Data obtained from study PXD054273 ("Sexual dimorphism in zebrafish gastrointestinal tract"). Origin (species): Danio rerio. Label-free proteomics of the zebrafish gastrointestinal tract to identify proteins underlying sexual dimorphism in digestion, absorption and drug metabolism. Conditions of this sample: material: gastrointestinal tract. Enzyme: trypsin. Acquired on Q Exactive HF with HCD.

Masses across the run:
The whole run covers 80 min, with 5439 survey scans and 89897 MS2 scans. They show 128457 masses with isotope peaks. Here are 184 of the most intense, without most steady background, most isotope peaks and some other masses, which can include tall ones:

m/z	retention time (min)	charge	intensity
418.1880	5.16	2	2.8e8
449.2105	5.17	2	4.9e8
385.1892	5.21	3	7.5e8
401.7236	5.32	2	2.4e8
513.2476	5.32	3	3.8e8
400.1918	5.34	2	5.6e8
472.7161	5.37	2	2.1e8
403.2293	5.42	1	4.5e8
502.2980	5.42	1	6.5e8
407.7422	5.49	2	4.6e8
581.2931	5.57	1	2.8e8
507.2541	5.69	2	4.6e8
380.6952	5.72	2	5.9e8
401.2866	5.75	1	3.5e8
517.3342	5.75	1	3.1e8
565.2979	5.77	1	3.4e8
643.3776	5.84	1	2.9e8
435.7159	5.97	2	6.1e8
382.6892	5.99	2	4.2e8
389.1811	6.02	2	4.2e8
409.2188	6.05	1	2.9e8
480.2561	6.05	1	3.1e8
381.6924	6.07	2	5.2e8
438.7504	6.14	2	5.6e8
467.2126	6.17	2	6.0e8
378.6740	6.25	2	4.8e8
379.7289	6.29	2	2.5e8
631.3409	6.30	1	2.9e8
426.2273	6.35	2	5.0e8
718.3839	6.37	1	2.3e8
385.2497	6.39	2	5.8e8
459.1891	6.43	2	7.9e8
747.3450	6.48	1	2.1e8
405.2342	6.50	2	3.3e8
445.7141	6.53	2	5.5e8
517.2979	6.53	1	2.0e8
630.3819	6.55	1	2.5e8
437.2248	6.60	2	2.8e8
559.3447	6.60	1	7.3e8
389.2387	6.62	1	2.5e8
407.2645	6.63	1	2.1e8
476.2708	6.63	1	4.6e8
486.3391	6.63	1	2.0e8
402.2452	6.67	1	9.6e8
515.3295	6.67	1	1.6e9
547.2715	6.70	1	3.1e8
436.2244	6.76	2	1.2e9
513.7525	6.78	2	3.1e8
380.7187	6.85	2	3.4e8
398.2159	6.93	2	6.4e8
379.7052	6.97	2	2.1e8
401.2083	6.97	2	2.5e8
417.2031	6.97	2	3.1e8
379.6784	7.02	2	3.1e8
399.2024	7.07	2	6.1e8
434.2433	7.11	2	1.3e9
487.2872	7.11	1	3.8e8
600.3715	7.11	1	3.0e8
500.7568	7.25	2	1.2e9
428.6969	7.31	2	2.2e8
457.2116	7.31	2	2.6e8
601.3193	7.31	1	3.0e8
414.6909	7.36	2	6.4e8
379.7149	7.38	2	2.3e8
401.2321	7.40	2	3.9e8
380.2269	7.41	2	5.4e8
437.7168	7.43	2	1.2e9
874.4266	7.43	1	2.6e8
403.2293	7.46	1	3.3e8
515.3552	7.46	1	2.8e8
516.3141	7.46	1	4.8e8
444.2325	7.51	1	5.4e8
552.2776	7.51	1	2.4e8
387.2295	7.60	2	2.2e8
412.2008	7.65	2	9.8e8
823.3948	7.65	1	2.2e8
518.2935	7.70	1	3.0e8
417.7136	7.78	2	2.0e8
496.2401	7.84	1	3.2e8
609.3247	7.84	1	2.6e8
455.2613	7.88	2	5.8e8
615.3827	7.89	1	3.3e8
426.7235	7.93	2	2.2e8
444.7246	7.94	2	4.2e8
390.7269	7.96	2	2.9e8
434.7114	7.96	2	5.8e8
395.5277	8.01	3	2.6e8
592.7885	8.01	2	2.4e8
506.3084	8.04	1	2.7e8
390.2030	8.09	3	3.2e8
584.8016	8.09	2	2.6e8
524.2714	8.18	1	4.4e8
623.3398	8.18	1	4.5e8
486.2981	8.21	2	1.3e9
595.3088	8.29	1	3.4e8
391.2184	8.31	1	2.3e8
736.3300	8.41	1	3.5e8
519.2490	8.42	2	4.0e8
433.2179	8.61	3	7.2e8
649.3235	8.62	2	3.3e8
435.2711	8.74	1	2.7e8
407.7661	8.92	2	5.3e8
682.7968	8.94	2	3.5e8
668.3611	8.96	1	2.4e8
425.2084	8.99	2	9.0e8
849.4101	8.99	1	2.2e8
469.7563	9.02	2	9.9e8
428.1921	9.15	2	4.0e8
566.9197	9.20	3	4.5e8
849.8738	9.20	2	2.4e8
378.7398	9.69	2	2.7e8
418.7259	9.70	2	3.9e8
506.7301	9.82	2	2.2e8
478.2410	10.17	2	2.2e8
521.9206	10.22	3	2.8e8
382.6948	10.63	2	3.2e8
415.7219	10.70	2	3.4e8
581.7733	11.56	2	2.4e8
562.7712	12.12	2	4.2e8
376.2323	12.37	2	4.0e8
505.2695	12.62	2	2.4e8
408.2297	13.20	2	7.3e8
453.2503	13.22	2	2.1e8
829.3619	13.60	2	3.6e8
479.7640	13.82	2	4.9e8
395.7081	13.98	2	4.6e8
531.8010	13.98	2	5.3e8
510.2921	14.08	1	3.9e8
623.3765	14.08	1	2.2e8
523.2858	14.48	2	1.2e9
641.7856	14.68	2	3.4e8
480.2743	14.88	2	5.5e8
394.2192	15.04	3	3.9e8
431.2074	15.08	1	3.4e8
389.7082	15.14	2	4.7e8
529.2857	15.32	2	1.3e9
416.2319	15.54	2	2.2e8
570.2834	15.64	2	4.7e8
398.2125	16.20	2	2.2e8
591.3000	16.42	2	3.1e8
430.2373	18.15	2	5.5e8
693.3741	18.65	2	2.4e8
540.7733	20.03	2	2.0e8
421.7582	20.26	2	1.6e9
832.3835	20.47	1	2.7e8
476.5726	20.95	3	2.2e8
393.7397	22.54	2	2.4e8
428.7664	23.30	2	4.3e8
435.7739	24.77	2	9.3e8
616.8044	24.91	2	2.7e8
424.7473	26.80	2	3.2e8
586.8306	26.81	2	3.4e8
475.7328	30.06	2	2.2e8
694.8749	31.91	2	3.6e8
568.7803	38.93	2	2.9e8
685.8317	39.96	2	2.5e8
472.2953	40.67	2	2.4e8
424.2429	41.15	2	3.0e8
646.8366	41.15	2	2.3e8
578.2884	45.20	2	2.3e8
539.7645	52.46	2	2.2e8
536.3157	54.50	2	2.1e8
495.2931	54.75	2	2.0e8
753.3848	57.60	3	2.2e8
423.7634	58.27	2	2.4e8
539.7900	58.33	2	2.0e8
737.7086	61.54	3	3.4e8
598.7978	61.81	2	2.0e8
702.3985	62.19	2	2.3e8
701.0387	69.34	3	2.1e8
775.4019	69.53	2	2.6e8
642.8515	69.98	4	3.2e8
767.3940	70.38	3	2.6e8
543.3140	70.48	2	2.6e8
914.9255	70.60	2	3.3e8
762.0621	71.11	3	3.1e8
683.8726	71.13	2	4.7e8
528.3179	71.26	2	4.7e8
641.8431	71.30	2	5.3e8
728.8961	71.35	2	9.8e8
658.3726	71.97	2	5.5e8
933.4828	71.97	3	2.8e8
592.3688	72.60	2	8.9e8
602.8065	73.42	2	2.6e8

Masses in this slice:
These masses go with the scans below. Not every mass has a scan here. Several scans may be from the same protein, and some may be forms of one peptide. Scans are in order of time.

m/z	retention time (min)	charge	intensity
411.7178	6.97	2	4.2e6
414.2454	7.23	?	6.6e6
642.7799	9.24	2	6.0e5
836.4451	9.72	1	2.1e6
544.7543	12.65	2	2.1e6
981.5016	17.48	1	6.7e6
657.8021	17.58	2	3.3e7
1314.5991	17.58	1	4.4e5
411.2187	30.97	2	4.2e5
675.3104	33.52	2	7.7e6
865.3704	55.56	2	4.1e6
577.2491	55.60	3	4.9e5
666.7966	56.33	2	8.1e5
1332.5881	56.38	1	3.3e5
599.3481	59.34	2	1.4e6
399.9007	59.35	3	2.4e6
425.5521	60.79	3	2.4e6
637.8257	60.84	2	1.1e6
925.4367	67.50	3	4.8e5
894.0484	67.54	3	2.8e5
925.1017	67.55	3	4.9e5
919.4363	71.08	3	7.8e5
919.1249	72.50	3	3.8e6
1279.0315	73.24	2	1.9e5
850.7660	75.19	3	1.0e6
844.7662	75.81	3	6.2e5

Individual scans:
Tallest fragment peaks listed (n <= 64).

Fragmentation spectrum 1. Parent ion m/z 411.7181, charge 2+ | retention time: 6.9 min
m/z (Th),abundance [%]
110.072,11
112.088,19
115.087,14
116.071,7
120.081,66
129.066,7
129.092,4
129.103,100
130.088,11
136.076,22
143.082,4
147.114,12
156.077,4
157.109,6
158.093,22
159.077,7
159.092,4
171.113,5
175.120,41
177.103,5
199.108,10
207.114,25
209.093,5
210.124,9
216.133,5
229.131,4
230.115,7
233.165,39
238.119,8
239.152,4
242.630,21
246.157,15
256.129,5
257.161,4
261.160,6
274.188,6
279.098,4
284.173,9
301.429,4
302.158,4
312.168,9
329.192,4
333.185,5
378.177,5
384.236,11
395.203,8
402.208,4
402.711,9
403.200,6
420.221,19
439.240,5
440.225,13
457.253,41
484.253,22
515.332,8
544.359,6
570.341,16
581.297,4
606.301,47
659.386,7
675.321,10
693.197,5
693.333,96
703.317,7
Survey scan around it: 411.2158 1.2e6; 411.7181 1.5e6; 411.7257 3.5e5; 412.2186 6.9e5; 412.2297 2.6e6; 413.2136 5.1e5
Interpreted peaks: y6 (693.333), y5 (606.301), y1 (175.120), y1-NH3 (158.093), y4 (420.221), Imm-R-NH3 (112.088), y2 (246.157), y6-H2O (675.321), b2-NH3 (199.108), y1-H2O (157.109), b2 (216.133), y3 (333.185), y2-NH3 (229.131), y4-H2O (402.208), Imm-W (159.092)
Potential peptides:
* KSWSSAR via the M+1 peak (99%)
Protein: C-type mannose receptor 2 isoform X1 (LOC100537272, A0AC58IBQ2)

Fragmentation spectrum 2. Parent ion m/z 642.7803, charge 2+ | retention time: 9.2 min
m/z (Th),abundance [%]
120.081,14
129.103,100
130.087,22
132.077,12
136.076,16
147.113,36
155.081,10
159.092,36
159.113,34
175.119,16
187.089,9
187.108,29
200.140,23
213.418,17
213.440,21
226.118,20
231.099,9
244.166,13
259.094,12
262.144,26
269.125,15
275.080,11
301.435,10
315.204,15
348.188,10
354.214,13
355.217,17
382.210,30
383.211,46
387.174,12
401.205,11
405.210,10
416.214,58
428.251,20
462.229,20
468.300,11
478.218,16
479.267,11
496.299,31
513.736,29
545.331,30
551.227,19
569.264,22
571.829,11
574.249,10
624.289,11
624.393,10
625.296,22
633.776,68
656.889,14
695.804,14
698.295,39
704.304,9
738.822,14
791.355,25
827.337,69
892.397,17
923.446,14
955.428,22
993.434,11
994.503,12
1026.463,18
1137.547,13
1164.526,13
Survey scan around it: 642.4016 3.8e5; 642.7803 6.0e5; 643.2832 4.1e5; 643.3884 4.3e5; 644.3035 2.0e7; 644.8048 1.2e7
Interpreted peaks: y6 (827.337), prec-H2O++ (633.776), y5 (698.295), y8++ (513.736), y7 (955.428), b5-H2O (569.264), y4 (551.227), y8 (1026.463), y7++ (478.218), y1 (175.119), Imm-F (120.081), b2 (259.094), a2 (231.099)
Potential peptides:
* EEAKEFC[Carbamidomethyl]ESR (95%)
Protein: C-type mannose receptor 2 isoform X1 (LOC100537272, A0AC58IBQ2)

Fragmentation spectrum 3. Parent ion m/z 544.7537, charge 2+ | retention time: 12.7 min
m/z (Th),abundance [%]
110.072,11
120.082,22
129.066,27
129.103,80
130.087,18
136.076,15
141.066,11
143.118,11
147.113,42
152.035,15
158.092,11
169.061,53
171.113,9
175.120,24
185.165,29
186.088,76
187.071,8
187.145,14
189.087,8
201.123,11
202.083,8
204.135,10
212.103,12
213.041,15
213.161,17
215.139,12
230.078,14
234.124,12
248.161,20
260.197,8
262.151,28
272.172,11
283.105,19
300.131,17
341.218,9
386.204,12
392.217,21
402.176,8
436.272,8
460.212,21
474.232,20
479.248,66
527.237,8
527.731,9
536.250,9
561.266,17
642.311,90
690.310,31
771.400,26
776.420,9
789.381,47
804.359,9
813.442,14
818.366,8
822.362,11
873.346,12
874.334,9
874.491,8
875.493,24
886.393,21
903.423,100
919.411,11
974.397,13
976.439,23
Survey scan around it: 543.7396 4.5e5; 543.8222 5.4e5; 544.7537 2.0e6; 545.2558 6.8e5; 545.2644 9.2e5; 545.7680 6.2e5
Interpreted peaks: y8 (903.423), y6 (642.311), y1-H2O (129.103), b2 (186.088), y5 (479.248), b2-NH3 (169.061), y7 (789.381), y1 (147.113), Imm-F (120.082), y8-NH3 (886.393), y4 (392.217), y2 (248.161), b3-NH3 (283.105), y1-NH3 (130.087), b3 (300.131), Imm-Y (136.076), a2 (158.092), internal ST (189.087)
Potential peptides:
* GQNFYSGSTK (99%)
Protein: C-type mannose receptor 2 isoform X1 (LOC100537272, A0AC58IBQ2)

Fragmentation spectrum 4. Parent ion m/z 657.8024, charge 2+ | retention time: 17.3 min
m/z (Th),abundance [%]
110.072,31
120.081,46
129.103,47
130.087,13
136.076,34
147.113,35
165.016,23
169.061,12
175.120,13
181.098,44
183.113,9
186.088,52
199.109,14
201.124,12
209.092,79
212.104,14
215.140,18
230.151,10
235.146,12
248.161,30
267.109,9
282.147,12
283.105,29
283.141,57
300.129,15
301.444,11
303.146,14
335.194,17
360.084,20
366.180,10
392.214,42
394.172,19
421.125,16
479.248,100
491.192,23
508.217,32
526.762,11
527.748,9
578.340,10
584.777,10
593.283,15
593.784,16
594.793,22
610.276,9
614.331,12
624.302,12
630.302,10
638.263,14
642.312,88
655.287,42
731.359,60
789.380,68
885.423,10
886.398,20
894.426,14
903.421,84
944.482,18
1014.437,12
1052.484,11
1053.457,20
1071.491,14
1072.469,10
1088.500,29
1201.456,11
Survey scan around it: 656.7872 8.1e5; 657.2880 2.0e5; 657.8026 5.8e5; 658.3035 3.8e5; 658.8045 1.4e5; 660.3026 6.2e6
Compared with scan 3, the neutral mass is about 226.10 Da heavier. Recurring here: scan 3's y1, y2, y4, y5, y6, y7 and y8.
Interpreted peaks: y5 (479.248), y6 (642.312), y8 (903.421), b2-H2O (209.092), y7 (789.380), internal PGQ (283.141), internal GQ (186.088), y1-H2O (129.103), Imm-F (120.081), y4 (392.214), b6-H2O (655.287), y1 (147.113), Imm-Y (136.076), b5-H2O (508.217), y2 (248.161), y10 (1088.500), y8-NH3 (886.398), b4-H2O (394.172), y3 (335.194), y11++ 13C (593.784), internal GQN (300.129), y11++ (593.283), a2 (199.109), y1-NH3 (130.087), y6-H2O (624.302), y2-H2O (230.151)
Potential peptides:
* EPGQNFYSGSTK (99%)
Protein: C-type mannose receptor 2 isoform X1 (LOC100537272, A0AC58IBQ2)

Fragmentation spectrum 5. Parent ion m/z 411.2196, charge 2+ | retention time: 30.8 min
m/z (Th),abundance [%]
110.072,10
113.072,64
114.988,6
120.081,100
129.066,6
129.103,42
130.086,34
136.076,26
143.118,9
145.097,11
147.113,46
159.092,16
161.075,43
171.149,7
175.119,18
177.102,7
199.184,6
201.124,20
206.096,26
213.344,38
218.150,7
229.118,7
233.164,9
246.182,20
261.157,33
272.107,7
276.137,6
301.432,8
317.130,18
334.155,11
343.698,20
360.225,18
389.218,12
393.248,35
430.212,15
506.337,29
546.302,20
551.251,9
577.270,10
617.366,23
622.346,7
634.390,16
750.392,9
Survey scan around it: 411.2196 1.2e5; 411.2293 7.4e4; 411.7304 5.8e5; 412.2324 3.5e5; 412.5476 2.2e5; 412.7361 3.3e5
Interpreted peaks: Imm-F (120.081), y1 (147.113), y1-H2O (129.103), y1-NH3 (130.086), y2 (261.157), y4 (546.302), y3 (360.225), Imm-W (159.092), y6 (750.392), b2 (129.066), b3 (276.137)
Potential peptides:
* AGFWVNK (99%)
Protein: C-type mannose receptor 2 isoform X1 (LOC100537272, A0AC58IBQ2)

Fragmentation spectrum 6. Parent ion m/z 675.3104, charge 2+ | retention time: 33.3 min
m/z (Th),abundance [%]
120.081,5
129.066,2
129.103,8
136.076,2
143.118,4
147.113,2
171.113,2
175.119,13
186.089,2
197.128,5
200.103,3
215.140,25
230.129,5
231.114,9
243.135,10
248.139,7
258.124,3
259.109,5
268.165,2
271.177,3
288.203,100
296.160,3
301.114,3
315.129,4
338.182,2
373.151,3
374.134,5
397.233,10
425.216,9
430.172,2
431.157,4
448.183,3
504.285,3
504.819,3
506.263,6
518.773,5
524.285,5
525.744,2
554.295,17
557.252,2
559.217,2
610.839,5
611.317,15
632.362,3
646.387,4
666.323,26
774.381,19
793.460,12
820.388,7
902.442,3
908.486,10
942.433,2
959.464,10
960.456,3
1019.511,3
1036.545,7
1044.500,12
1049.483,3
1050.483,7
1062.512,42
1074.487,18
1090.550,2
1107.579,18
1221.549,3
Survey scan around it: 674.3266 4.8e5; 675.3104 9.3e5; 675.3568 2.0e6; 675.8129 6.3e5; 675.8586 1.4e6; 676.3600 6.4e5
Interpreted peaks: y6 (774.381), y9 (1074.487), y5 (611.317), y1 (175.119), y8 (959.464), y3 (425.216), a2 (248.139), b3-NH3 (374.134), b2-NH3 (259.109), y4 (524.285), Imm-F (120.081), b4-NH3 (431.157), y10 (1221.549), b3-H2O (373.151), y7 (902.442), internal DGQ (301.114), b4 (448.183), b2-H2O (258.124), b4-H2O (430.172), y2 (338.182), b5-NH3 (559.217), Imm-Y (136.076), y8-NH3 (942.433)
Potential peptides:
* QFDGQYSVSYR (99%)
Protein: C-type mannose receptor 2 isoform X1 (LOC100537272, A0AC58IBQ2)

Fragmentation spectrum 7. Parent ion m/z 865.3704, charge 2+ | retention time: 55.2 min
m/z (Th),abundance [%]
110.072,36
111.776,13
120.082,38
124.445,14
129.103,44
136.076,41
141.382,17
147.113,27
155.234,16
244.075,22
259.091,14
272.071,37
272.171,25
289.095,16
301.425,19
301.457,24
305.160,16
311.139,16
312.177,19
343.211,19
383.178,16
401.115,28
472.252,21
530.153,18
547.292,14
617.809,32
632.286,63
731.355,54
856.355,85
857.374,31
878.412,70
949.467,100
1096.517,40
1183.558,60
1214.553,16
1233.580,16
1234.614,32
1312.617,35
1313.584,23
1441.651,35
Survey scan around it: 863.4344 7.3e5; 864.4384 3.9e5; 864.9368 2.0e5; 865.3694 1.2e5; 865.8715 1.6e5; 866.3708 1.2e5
Interpreted peaks: y8 (949.467), prec-H2O++ (856.355), y7 (878.412), y5 (632.286), y10 (1183.558), y6 (731.355), y9 (1096.517), Imm-F (120.082), b2-NH3 (272.071), y11 (1312.617), y12 (1441.651), b3-NH3 (401.115), y2 (272.171), y4 (472.252), y3 (343.211), b4-NH3 (530.153), b2 (289.095), internal EE (259.091)
Potential peptides:
* QC[Carbamidomethyl]EESFAFVC[Carbamidomethyl]EAPR (99%)
Protein: C-type mannose receptor 2 isoform X1 (LOC100537272, A0AC58IBQ2)

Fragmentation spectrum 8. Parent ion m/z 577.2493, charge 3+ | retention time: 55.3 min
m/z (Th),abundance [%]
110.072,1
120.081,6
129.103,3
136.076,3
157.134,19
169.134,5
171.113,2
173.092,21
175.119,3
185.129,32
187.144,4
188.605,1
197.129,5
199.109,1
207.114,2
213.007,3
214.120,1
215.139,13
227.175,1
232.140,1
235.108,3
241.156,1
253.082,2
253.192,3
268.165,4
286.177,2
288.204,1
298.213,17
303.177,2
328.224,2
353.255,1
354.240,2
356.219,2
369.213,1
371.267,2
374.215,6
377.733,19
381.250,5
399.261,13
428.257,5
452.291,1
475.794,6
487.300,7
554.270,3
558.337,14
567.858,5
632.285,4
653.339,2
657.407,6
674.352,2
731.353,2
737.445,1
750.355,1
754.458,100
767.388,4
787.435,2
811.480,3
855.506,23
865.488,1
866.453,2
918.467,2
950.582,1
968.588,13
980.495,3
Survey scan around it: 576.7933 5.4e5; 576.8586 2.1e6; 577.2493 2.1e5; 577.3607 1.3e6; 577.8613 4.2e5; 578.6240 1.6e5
Interpreted peaks: Imm-F (120.081), y5 (632.285), y1 (175.119), y6 (731.353)
Potential peptides:
* QC[Carbamidomethyl]EESFAFVC[Carbamidomethyl]EAPR (60%)
Protein: C-type mannose receptor 2 isoform X1 (LOC100537272, A0AC58IBQ2), if the peptide is right

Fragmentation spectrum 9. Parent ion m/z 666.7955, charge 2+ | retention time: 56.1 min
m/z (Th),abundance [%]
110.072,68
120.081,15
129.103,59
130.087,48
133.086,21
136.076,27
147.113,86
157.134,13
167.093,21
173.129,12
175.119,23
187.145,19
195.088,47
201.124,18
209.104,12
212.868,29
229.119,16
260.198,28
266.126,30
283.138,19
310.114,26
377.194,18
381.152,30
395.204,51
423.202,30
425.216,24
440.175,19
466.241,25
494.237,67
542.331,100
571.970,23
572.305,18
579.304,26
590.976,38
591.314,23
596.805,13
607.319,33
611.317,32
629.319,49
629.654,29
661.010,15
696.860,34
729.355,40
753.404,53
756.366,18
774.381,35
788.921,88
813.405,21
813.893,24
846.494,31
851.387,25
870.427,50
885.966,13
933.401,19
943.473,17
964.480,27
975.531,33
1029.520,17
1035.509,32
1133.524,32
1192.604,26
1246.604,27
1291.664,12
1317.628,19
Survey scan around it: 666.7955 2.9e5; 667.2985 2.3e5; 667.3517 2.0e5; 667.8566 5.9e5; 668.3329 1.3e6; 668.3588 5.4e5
Compared with scan 6, the neutral mass is about 17.03 Da lighter. Recurring here: scan 6's y1, y3, y5 and y6.
Interpreted peaks: y6 (774.381), y5 (611.317), Imm-Y (136.076), y3 (425.216), y1 (175.119), y6-H2O (756.366), Imm-F (120.081)
Potential peptides:
* [Gln->pyro-Glu]-QFDGQYSVSYR (90%)
Protein: C-type mannose receptor 2 isoform X1 (LOC100537272, A0AC58IBQ2)

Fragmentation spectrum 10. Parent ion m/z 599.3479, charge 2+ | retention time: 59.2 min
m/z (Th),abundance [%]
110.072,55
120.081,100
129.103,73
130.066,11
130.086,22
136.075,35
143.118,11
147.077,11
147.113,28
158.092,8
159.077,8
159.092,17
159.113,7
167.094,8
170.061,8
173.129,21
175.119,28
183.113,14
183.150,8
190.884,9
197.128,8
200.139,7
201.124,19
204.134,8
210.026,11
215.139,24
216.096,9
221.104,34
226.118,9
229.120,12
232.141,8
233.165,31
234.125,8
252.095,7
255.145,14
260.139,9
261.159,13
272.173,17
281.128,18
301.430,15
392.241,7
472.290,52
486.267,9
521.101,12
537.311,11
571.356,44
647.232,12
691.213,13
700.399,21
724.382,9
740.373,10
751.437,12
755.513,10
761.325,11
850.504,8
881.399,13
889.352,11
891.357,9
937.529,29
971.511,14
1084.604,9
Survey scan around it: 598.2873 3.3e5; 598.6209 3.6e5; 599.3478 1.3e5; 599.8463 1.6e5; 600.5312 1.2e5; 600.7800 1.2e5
Interpreted peaks: Imm-F (120.081), y1-H2O (129.103), a2 (233.165), y8 (937.529), y1 (147.113), y1-NH3 (130.086), b2 (261.159), y6 (751.437), y9 (1084.604), y7 (850.504)
Potential peptides:
* LFSVDFTLKK (99%)
Protein: C-type mannose receptor 2 isoform X1 (LOC100537272, A0AC58IBQ2)

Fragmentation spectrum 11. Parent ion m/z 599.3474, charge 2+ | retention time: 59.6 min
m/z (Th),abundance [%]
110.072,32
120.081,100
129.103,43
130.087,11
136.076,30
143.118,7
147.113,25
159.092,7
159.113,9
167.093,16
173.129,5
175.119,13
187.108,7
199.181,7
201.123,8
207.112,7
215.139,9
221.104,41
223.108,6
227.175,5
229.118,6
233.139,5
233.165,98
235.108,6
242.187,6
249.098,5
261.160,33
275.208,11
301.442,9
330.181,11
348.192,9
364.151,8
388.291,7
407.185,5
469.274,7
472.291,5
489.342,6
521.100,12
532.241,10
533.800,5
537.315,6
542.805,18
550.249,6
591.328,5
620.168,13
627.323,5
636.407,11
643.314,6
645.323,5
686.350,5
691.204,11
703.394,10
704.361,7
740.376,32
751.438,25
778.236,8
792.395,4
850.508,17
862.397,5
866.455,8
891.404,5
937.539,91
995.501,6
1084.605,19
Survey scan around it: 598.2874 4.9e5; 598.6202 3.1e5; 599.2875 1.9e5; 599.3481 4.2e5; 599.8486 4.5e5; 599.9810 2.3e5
The same precursor as scan 10 and at about the same time. Shared peaks include that scan's b2, y1, y6, y7, y8 and y9.
Interpreted peaks: Imm-F (120.081), a2 (233.165), y8 (937.539), y1-H2O (129.103), b2 (261.160), y1 (147.113), y6 (751.438), y9 (1084.605), y9++ (542.805), y7 (850.508), y1-NH3 (130.087), y2 (275.208), b3-H2O (330.181), y5 (636.407), internal SV-CO (159.113), b3 (348.192), internal TL (215.139), internal DFT (364.151), internal FS-CO (207.112), internal SV (187.108), y3 (388.291), y8++ (469.274), y4 (489.342), internal LK (242.187), internal FS (235.108), y9-H2O++ (533.800), b7-H2O (792.395)
Potential peptides:
* LFSVDFTLKK (99%)
Protein: C-type mannose receptor 2 isoform X1 (LOC100537272, A0AC58IBQ2)

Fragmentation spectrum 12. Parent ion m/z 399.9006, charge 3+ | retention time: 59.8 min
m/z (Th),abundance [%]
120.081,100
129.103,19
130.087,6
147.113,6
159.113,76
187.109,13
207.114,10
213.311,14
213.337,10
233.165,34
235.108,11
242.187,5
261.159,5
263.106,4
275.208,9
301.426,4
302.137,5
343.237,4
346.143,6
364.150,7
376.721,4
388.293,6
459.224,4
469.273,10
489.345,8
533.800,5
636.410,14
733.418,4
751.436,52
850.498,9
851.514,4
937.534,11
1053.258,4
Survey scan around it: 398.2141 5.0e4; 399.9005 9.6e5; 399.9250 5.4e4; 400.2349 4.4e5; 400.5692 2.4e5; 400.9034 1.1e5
The same neutral mass as scan 11, at another charge and at about the same time. Recurring here: scan 11's y2, y3, y4, y5, y6, y7, y8 and y8++.
Interpreted peaks: Imm-F (120.081), internal SV-CO (159.113), y6 (751.436), a2 (233.165), y1-H2O (129.103), y5 (636.410), internal SV (187.109), internal FS (235.108), y8 (937.534), internal FS-CO (207.114), y8++ (469.273), y2 (275.208), y7 (850.498), y4 (489.345), internal DFT (364.150), y1-NH3 (130.087), internal DFT-H2O (346.143), y1 (147.113), y3 (388.293), b2 (261.159), internal SVD (302.137), internal LK (242.187), y9-H2O++ (533.800), y6-H2O (733.418)
Potential peptides:
* LFSVDFTLKK (99%)
Protein: C-type mannose receptor 2 isoform X1 (LOC100537272, A0AC58IBQ2)

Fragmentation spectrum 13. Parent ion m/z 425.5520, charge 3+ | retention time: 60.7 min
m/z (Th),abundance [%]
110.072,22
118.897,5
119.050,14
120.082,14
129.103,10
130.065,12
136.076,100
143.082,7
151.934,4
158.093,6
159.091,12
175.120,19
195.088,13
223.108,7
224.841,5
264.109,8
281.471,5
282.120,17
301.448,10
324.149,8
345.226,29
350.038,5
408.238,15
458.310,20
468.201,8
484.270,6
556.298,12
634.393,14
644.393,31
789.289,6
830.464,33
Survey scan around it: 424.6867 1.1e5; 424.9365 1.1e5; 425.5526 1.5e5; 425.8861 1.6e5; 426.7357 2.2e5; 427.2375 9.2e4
Interpreted peaks: Imm-Y (136.076), y6 (830.464), y5 (644.393), y3 (345.226), Imm-H (110.072), y4 (458.310), y1 (175.120), internal SGH (282.120), internal GH (195.088), Imm-W (159.091), y9++ (556.298), internal SGHW (468.201), internal HW (324.149), internal SGH-H2O (264.109), a2 (223.108), y7++ (484.270), y1-NH3 (158.093)
Potential peptides:
* YSGHWWIGLR (99%)
Protein: C-type mannose receptor 2 isoform X1 (LOC100537272, A0AC58IBQ2)

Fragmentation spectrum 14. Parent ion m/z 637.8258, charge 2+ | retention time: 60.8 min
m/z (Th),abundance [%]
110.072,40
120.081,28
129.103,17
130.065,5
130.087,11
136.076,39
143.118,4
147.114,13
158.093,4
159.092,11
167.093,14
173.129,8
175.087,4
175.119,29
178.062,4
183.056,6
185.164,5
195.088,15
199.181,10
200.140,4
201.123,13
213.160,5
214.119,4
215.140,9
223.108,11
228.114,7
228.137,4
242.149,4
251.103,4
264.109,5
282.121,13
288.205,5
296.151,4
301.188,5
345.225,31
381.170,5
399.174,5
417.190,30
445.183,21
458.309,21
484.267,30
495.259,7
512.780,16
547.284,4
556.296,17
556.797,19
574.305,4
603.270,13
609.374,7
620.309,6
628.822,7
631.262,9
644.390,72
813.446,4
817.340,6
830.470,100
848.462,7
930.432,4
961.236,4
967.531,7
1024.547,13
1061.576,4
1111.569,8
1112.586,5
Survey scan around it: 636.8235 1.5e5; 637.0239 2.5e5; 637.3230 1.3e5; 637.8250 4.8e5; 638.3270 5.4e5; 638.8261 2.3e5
The same neutral mass as scan 13, at another charge and at about the same time. Recurring here: scan 13's y1, y3, y4, y5, y6, y7++ and y9++.
Interpreted peaks: y6 (830.470), y5 (644.390), Imm-H (110.072), Imm-Y (136.076), y3 (345.225), a4 (417.190), y7++ (484.267), y1 (175.119), b4 (445.183), y4 (458.309), y9++ 13C (556.797), y9++ (556.296), y8++ (512.780), internal GH (195.088), internal GH-CO (167.093), internal SGH (282.121), a5 (603.270), y8 (1024.547), Imm-W (159.092), a2 (223.108), b5 (631.262), y9 (1111.569), prec-H2O++ (628.822), y7 (967.531), b6 (817.340), internal GHW (381.170), internal SGH-H2O (264.109), y2 (288.205), y1-NH3 (158.093), b2 (251.103), b7 (930.432), y6-NH3 (813.446), y9-H2O++ (547.284)
Potential peptides:
* YSGHWWIGLR (99%)
Protein: C-type mannose receptor 2 isoform X1 (LOC100537272, A0AC58IBQ2)

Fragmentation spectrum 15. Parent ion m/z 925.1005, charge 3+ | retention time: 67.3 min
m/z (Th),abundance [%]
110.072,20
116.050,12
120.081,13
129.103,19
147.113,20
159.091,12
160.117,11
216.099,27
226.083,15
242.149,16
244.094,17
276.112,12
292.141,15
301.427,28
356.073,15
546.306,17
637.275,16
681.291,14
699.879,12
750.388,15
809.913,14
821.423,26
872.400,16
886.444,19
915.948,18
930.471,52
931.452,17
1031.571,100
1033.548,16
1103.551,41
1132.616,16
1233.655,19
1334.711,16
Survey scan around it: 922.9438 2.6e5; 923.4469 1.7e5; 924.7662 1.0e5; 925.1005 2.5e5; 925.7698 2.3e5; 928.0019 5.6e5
Interpreted peaks: y9 (1031.571), a2 (216.099), y7 (821.423), y1 (147.113), Imm-H (110.072), y1-H2O (129.103), y11 (1233.655), b2 (244.094), y4 (546.306), y10 (1132.616), b12-H2O++ (637.275), y12 (1334.711), internal LAG (242.149), b2-H2O (226.083), y6 (750.388), Imm-F (120.081), Imm-W (159.091)
Potential peptides:
* NEPNNHAGPC[Carbamidomethyl]VTM[Oxidation]TTTPLAGFWVNK via the M+1 peak (60%)
* NEP[Oxidation]NNHAGPC[Carbamidomethyl]VTMTTTPLAGFWVNK via the M+1 peak (10%)
* NEPNNHAGP[Oxidation]C[Carbamidomethyl]VTMTTTPLAGFWVNK via the M+1 peak (10%)
The fragments leave the site open.
Protein: C-type mannose receptor 2 isoform X1 (LOC100537272, A0AC58IBQ2)

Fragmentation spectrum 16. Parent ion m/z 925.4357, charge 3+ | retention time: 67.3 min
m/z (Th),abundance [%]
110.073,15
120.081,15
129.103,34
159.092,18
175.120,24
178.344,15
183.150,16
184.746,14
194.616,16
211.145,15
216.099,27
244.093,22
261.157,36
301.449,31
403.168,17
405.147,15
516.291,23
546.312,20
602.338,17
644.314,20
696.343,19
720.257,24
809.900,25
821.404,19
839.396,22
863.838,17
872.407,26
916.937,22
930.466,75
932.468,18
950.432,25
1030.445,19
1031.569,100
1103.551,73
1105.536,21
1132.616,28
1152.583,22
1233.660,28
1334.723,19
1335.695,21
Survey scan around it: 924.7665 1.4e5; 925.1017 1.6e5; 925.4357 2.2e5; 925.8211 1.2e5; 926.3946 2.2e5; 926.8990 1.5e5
Interpreted peaks: y9 (1031.569), y2 (261.157), y1-H2O (129.103), y10 (1132.616), y11 (1233.660), a2 (216.099), y9++ (516.291), b2 (244.093), y4 (546.312), y12 (1334.723), Imm-W (159.092), Imm-F (120.081), Imm-H (110.073)
Potential peptides:
* NEPNNHAGPC[Carbamidomethyl]VTM[Oxidation]TTTPLAGFWVNK via the M+2 peak (70%)
* NEP[Oxidation]NNHAGPC[Carbamidomethyl]VTMTTTPLAGFWVNK via the M+2 peak (10%)
* NEPNNHAGP[Oxidation]C[Carbamidomethyl]VTMTTTPLAGFWVNK via the M+2 peak (10%)
The fragments leave the site open.
Protein: C-type mannose receptor 2 isoform X1 (LOC100537272, A0AC58IBQ2)

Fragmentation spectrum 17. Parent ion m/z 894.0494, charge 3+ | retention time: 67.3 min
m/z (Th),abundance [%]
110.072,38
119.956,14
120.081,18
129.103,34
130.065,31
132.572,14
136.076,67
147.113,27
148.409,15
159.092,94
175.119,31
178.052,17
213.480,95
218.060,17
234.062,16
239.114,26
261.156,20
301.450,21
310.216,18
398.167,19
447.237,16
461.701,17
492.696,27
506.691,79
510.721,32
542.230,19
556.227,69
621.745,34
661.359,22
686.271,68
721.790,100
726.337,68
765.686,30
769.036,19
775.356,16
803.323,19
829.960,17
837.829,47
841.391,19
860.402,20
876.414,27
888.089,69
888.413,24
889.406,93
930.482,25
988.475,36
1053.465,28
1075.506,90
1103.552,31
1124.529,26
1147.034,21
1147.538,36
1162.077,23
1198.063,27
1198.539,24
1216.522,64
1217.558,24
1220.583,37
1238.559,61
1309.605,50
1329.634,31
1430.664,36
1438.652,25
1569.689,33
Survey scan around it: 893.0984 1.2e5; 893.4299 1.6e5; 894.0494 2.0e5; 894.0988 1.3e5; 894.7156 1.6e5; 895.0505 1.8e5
Interpreted peaks: b13++ (721.790), y7 (889.406), y9 (1075.506), b9++ (506.691), b10++ (556.227), y6 (726.337), b12++ (686.271), Imm-Y (136.076), y21-H2O++ (1216.522), y10 (1238.559), y11 (1309.605), b15-H2O++ (837.829), Imm-H (110.072), y8 (988.475), b11++ (621.745), y13 (1569.689), y1 (175.119), y12 (1438.652), b14++ (803.323), b7++ (398.167), internal GC[Carbamidomethyl] (218.060)
Potential peptides:
* M[Oxidation]T[Dehydrated]VHC[Carbamidomethyl]PAGC[Carbamidomethyl]VMEAYSVYGTETYR (75%)
* MT[Dehydrated]VHC[Carbamidomethyl]P[Oxidation]AGC[Carbamidomethyl]VMEAYSVYGTETYR (5%)
The fragments leave the site open.
Protein: C-type mannose receptor 2 isoform X1 (LOC100537272, A0AC58IBQ2), if the peptide is right

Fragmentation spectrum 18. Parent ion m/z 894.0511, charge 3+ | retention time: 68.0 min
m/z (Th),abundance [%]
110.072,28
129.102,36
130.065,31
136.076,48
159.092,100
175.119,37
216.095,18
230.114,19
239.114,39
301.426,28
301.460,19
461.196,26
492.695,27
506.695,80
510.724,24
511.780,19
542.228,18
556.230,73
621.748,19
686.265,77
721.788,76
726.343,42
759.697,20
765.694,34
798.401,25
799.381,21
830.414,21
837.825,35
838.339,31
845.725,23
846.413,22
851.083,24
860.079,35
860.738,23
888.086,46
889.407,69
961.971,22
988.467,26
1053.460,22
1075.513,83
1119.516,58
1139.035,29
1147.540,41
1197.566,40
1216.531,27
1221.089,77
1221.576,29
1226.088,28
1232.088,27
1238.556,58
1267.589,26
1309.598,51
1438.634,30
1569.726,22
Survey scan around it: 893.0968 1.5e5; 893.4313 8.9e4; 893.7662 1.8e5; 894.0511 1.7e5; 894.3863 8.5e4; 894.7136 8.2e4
Interpreted peaks: y9 (1075.513), b9++ (506.695), b12++ (686.265), b13++ (721.788), b10++ (556.230), y7 (889.407), y10 (1238.556), y11 (1309.598), Imm-Y (136.076), y6 (726.343), y1 (175.119), b15-H2O++ (837.825), y12 (1438.634), Imm-H (110.072), y21-H2O++ (1216.531), y8 (988.467), b11++ (621.748)
Potential peptides:
* M[Oxidation]T[Dehydrated]VHC[Carbamidomethyl]PAGC[Carbamidomethyl]VMEAYSVYGTETYR (30%)
Protein: C-type mannose receptor 2 isoform X1 (LOC100537272, A0AC58IBQ2), if the peptide is right

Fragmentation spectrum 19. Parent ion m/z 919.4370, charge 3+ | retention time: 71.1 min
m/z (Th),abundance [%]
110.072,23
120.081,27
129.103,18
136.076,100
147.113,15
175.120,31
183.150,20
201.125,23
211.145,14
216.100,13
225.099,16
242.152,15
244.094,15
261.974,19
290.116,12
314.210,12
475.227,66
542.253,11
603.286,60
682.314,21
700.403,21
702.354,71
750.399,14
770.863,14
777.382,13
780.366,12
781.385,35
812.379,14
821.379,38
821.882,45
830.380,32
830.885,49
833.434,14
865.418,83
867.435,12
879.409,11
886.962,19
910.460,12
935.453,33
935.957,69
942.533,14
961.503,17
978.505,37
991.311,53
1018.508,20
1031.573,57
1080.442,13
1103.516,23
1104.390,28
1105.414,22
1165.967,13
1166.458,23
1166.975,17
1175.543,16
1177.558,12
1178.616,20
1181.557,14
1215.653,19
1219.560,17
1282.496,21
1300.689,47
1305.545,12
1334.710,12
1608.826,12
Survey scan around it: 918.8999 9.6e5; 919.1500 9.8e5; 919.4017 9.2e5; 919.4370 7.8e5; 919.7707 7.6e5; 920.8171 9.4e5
Interpreted peaks: y9 (1031.573), Imm-F (120.081), Imm-H (110.072), y11-H2O (1215.653), y1-H2O (129.103), y1 (147.113), b2 (244.094), y15++ (833.434), y6 (750.399), a2 (216.100), y12 (1334.710)
Potential peptides:
* NEPNNHAGPC[Carbamidomethyl]VTMTTTPLAGFWVNK (90%)
Protein: C-type mannose receptor 2 isoform X1 (LOC100537272, A0AC58IBQ2)

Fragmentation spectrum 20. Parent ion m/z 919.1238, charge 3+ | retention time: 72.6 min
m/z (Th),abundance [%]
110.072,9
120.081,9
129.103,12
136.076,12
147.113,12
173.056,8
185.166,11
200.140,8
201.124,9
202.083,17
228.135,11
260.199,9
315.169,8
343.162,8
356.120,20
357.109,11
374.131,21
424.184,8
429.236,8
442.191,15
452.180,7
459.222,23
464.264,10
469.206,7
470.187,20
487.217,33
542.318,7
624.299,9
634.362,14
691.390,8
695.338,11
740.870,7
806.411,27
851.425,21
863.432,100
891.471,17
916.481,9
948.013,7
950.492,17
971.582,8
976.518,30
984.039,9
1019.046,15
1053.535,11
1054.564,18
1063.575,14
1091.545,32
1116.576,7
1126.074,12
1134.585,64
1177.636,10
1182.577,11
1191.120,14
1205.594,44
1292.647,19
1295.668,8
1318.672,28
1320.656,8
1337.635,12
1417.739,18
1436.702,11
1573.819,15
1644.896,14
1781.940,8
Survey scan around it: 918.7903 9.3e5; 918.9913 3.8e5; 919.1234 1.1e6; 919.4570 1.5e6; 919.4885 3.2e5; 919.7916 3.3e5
Interpreted peaks: y8 (863.432), y22++ (1134.585), y11 (1205.594), b5 (487.217), y10 (1091.545), y9 (976.518), y12 (1318.672), y7 (806.411), a5 (459.222), b4 (374.131), b4-H2O (356.120), b5-NH3 (470.187), y13 (1417.739), y21++ (1054.564), y17++ (891.471), internal SN (202.083), y20++ (1019.046), y15 (1573.819), y23++ (1191.120), y5 (634.362), b14 (1337.635), y22-NH3++ (1126.074), y1-H2O (129.103), y1 (147.113), b15 (1436.702), internal NI (228.135), b4-NH3 (357.109), y2 (260.199), Imm-H (110.072), internal NI-CO (200.140), y17 (1781.940), internal SNI (315.169), internal LND (343.162), b2 (173.056), y18++ (948.013), b5-H2O (469.206)
Potential peptides:
* GDSNIC[Carbamidomethyl]AAAIHAGVVLNDIGGDC[Carbamidomethyl]TLLK via the M+1 peak (99%)
Protein: C-type mannose receptor 2 isoform X1 (LOC100537272, A0AC58IBQ2)

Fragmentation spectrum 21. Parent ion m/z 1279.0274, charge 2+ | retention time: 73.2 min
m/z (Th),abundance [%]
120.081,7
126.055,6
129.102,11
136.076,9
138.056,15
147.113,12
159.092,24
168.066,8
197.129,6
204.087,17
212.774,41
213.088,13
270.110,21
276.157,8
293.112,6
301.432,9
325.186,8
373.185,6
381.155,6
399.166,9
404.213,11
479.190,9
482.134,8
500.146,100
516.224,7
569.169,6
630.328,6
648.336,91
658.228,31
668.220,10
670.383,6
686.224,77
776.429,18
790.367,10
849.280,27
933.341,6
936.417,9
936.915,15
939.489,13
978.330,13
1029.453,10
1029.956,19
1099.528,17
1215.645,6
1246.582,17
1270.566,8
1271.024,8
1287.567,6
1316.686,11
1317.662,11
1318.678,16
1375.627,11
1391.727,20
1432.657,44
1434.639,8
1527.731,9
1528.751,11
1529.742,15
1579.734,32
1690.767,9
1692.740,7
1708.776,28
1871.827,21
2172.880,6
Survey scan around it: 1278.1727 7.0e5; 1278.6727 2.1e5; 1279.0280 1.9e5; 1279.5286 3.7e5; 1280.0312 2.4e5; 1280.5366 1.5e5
Interpreted peaks: b5 (500.146), y5 (648.336), b6 (686.224), y11 (1432.657), y12 (1579.734), a6 (658.228), y13 (1708.776), b7 (849.280), Imm-W (159.092), internal GPD (270.110), y14 (1871.827), y15++ 13C (1029.956), y6 (776.429), y9 (1246.582), y8 (1099.528), y14++ 13C (936.915), y7 (939.489), internal PD (213.088), b8 (978.330), y1 (147.113), y1-H2O (129.102), y3 (404.213), y10 (1375.627), y15++ (1029.453), y12++ (790.367), b6-H2O (668.220), internal PDW (399.166), y13-H2O (1690.767), Imm-Y (136.076), internal WYE (479.190), y14++ (936.417), y2 (276.157), b5-H2O (482.134), Imm-F (120.081), internal PFQ (373.185), internal YE (293.112), y5-H2O (630.328)
Potential peptides:
* C[Pyro-carbamidomethyl]SGPDWYEFGEFC[Carbamidomethyl]YKPFQEK (70%)
Protein: C-type mannose receptor 2 isoform X1 (LOC100537272, A0AC58IBQ2), if the peptide is right

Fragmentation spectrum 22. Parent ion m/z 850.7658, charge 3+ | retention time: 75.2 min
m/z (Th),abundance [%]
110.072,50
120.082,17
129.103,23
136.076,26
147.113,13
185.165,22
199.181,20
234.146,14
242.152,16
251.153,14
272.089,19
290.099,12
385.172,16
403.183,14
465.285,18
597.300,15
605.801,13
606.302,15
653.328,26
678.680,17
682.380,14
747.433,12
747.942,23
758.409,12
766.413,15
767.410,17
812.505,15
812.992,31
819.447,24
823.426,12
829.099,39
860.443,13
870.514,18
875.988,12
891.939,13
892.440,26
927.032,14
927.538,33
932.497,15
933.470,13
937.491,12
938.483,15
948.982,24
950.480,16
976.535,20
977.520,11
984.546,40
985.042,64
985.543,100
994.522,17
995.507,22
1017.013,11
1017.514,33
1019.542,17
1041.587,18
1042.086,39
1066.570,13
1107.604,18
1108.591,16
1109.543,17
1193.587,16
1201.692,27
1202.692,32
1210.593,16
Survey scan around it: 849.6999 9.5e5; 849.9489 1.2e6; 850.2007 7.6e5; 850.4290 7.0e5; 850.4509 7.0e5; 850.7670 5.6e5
Interpreted peaks: Imm-H (110.072), y17++ 13C (1017.514), b6 (653.328), Imm-Y (136.076), y15++ 13C (892.440), y1-H2O (129.103), b3-H2O (272.089), b10 (1107.604), b7 13C (767.410), Imm-F (120.082), b9 (994.522), y8 (950.480), b4-H2O (385.172), b7 (766.413), y2 (234.146), b4 (403.183), y1 (147.113), y15++ (891.939), b3 (290.099), y17++ (1017.013)
Potential peptides:
* DSSLLHILDLYEQAHFTALM[Oxidation]SK via the M+2 peak (90%)
Protein: C-type mannose receptor 2 isoform X1 (LOC100537272, A0AC58IBQ2)

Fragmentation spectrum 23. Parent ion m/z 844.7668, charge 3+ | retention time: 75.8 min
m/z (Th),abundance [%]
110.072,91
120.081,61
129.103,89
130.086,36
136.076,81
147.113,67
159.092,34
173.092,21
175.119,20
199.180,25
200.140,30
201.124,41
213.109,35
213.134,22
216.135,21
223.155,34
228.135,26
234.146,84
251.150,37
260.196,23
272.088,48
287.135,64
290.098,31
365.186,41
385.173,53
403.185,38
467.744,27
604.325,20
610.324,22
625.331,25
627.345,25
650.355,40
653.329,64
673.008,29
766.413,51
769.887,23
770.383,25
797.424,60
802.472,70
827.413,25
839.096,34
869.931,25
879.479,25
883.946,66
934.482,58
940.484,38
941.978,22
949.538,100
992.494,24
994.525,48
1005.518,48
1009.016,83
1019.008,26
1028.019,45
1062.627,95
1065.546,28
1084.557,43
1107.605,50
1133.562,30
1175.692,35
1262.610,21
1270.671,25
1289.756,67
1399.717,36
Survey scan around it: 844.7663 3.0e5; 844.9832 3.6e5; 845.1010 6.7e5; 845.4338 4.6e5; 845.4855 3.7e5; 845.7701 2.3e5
Interpreted peaks: Imm-H (110.072), y1-H2O (129.103), y2 (234.146), y17++ (1009.016), Imm-Y (136.076), y1 (147.113), y15++ (883.946), b6 (653.329), Imm-F (120.081), y7 (797.424), y8 (934.482), b4-H2O (385.173), b7 (766.413), b10 (1107.605), b9 (994.525), y9 (1005.518), b3-H2O (272.088), b18++ (1028.019), b19++ (1084.557), internal SL (201.124), y3 (365.186), y6 (650.355), y16++ (940.484), b4 (403.185), internal LH (251.150), y1-NH3 (130.086), b12 (1399.717), internal LH-CO (223.155), prec-NH3+++ (839.096), b3 (290.098), y10 (1133.562), y18++ (1065.546), y8++ (467.744), b18-H2O++ (1019.008), y14++ (827.413), b11 (1270.671), y13++ 13C (770.383), a6 (625.331), b17++ (992.494), y13++ (769.887), b16++ (941.978), y11 (1262.610), y2-H2O (216.135)
Potential peptides:
* DSSLLHILDLYEQAHFTALMSK (99%)
Protein: C-type mannose receptor 2 isoform X1 (LOC100537272, A0AC58IBQ2)
Another precursor seems to contribute: TANINLLFGEGSVILK (2+, m/z 844.98): b2 (173.092), y2 (260.196), b3 (287.135), b6 (627.345), y8 (802.472), y9 (949.538), y10 (1062.627), y12 (1289.756)

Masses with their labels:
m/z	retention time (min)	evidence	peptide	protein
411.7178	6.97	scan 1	KSWSSAR via the M+1 peak	C-type mannose receptor 2 isoform X1 (A0AC58IBQ2)
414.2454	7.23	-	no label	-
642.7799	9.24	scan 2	EEAKEFC[Carbamidomethyl]ESR	C-type mannose receptor 2 isoform X1 (A0AC58IBQ2)
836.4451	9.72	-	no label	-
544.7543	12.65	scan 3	GQNFYSGSTK	C-type mannose receptor 2 isoform X1 (A0AC58IBQ2)
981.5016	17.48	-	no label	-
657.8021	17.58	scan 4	EPGQNFYSGSTK	C-type mannose receptor 2 isoform X1 (A0AC58IBQ2)
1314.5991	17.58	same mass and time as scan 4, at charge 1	EPGQNFYSGSTK	C-type mannose receptor 2 isoform X1 (A0AC58IBQ2)
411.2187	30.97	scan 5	AGFWVNK	C-type mannose receptor 2 isoform X1 (A0AC58IBQ2)
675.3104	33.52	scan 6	QFDGQYSVSYR	C-type mannose receptor 2 isoform X1 (A0AC58IBQ2)
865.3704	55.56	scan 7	QC[Carbamidomethyl]EESFAFVC[Carbamidomethyl]EAPR	C-type mannose receptor 2 isoform X1 (A0AC58IBQ2)
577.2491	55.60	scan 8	QC[Carbamidomethyl]EESFAFVC[Carbamidomethyl]EAPR (uncertain)	C-type mannose receptor 2 isoform X1 (A0AC58IBQ2), if the peptide is right
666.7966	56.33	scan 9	[Gln->pyro-Glu]-QFDGQYSVSYR	C-type mannose receptor 2 isoform X1 (A0AC58IBQ2)
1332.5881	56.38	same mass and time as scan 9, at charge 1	[Gln->pyro-Glu]-QFDGQYSVSYR	C-type mannose receptor 2 isoform X1 (A0AC58IBQ2)
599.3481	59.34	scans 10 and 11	LFSVDFTLKK	C-type mannose receptor 2 isoform X1 (A0AC58IBQ2)
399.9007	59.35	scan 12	LFSVDFTLKK	C-type mannose receptor 2 isoform X1 (A0AC58IBQ2)
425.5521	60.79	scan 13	YSGHWWIGLR	C-type mannose receptor 2 isoform X1 (A0AC58IBQ2)
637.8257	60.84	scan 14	YSGHWWIGLR	C-type mannose receptor 2 isoform X1 (A0AC58IBQ2)
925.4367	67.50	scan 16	NEPNNHAGPC[Carbamidomethyl]VTM[Oxidation]TTTPLAGFWVNK via the M+2 peak (site uncertain)	C-type mannose receptor 2 isoform X1 (A0AC58IBQ2)
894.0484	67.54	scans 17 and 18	M[Oxidation]T[Dehydrated]VHC[Carbamidomethyl]PAGC[Carbamidomethyl]VMEAYSVYGTETYR (uncertain)	C-type mannose receptor 2 isoform X1 (A0AC58IBQ2), if the peptide is right
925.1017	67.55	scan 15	NEPNNHAGPC[Carbamidomethyl]VTM[Oxidation]TTTPLAGFWVNK via the M+1 peak (site uncertain)	C-type mannose receptor 2 isoform X1 (A0AC58IBQ2)
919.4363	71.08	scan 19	NEPNNHAGPC[Carbamidomethyl]VTMTTTPLAGFWVNK	C-type mannose receptor 2 isoform X1 (A0AC58IBQ2)
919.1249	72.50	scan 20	GDSNIC[Carbamidomethyl]AAAIHAGVVLNDIGGDC[Carbamidomethyl]TLLK via the M+1 peak	C-type mannose receptor 2 isoform X1 (A0AC58IBQ2)
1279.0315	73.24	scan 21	C[Pyro-carbamidomethyl]SGPDWYEFGEFC[Carbamidomethyl]YKPFQEK (uncertain)	C-type mannose receptor 2 isoform X1 (A0AC58IBQ2), if the peptide is right
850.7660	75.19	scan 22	DSSLLHILDLYEQAHFTALM[Oxidation]SK via the M+2 peak	C-type mannose receptor 2 isoform X1 (A0AC58IBQ2)
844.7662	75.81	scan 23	DSSLLHILDLYEQAHFTALMSK	C-type mannose receptor 2 isoform X1 (A0AC58IBQ2)

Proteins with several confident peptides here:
- Scans 1, 2, 3, 4, 5, 6, 7, 9, 10, 11, 12, 13, 14, 15, 16, 19, 20, 22 and 23: 12 peptides of C-type mannose receptor 2 isoform X1 (LOC100537272, A0AC58IBQ2). These scans cover residues 1022-1060, 1067-1077, 1249-1290, 1316-1354 and 1388-1403 of its 2176 residues. Scans 8, 17, 18 and 21 may belong here too.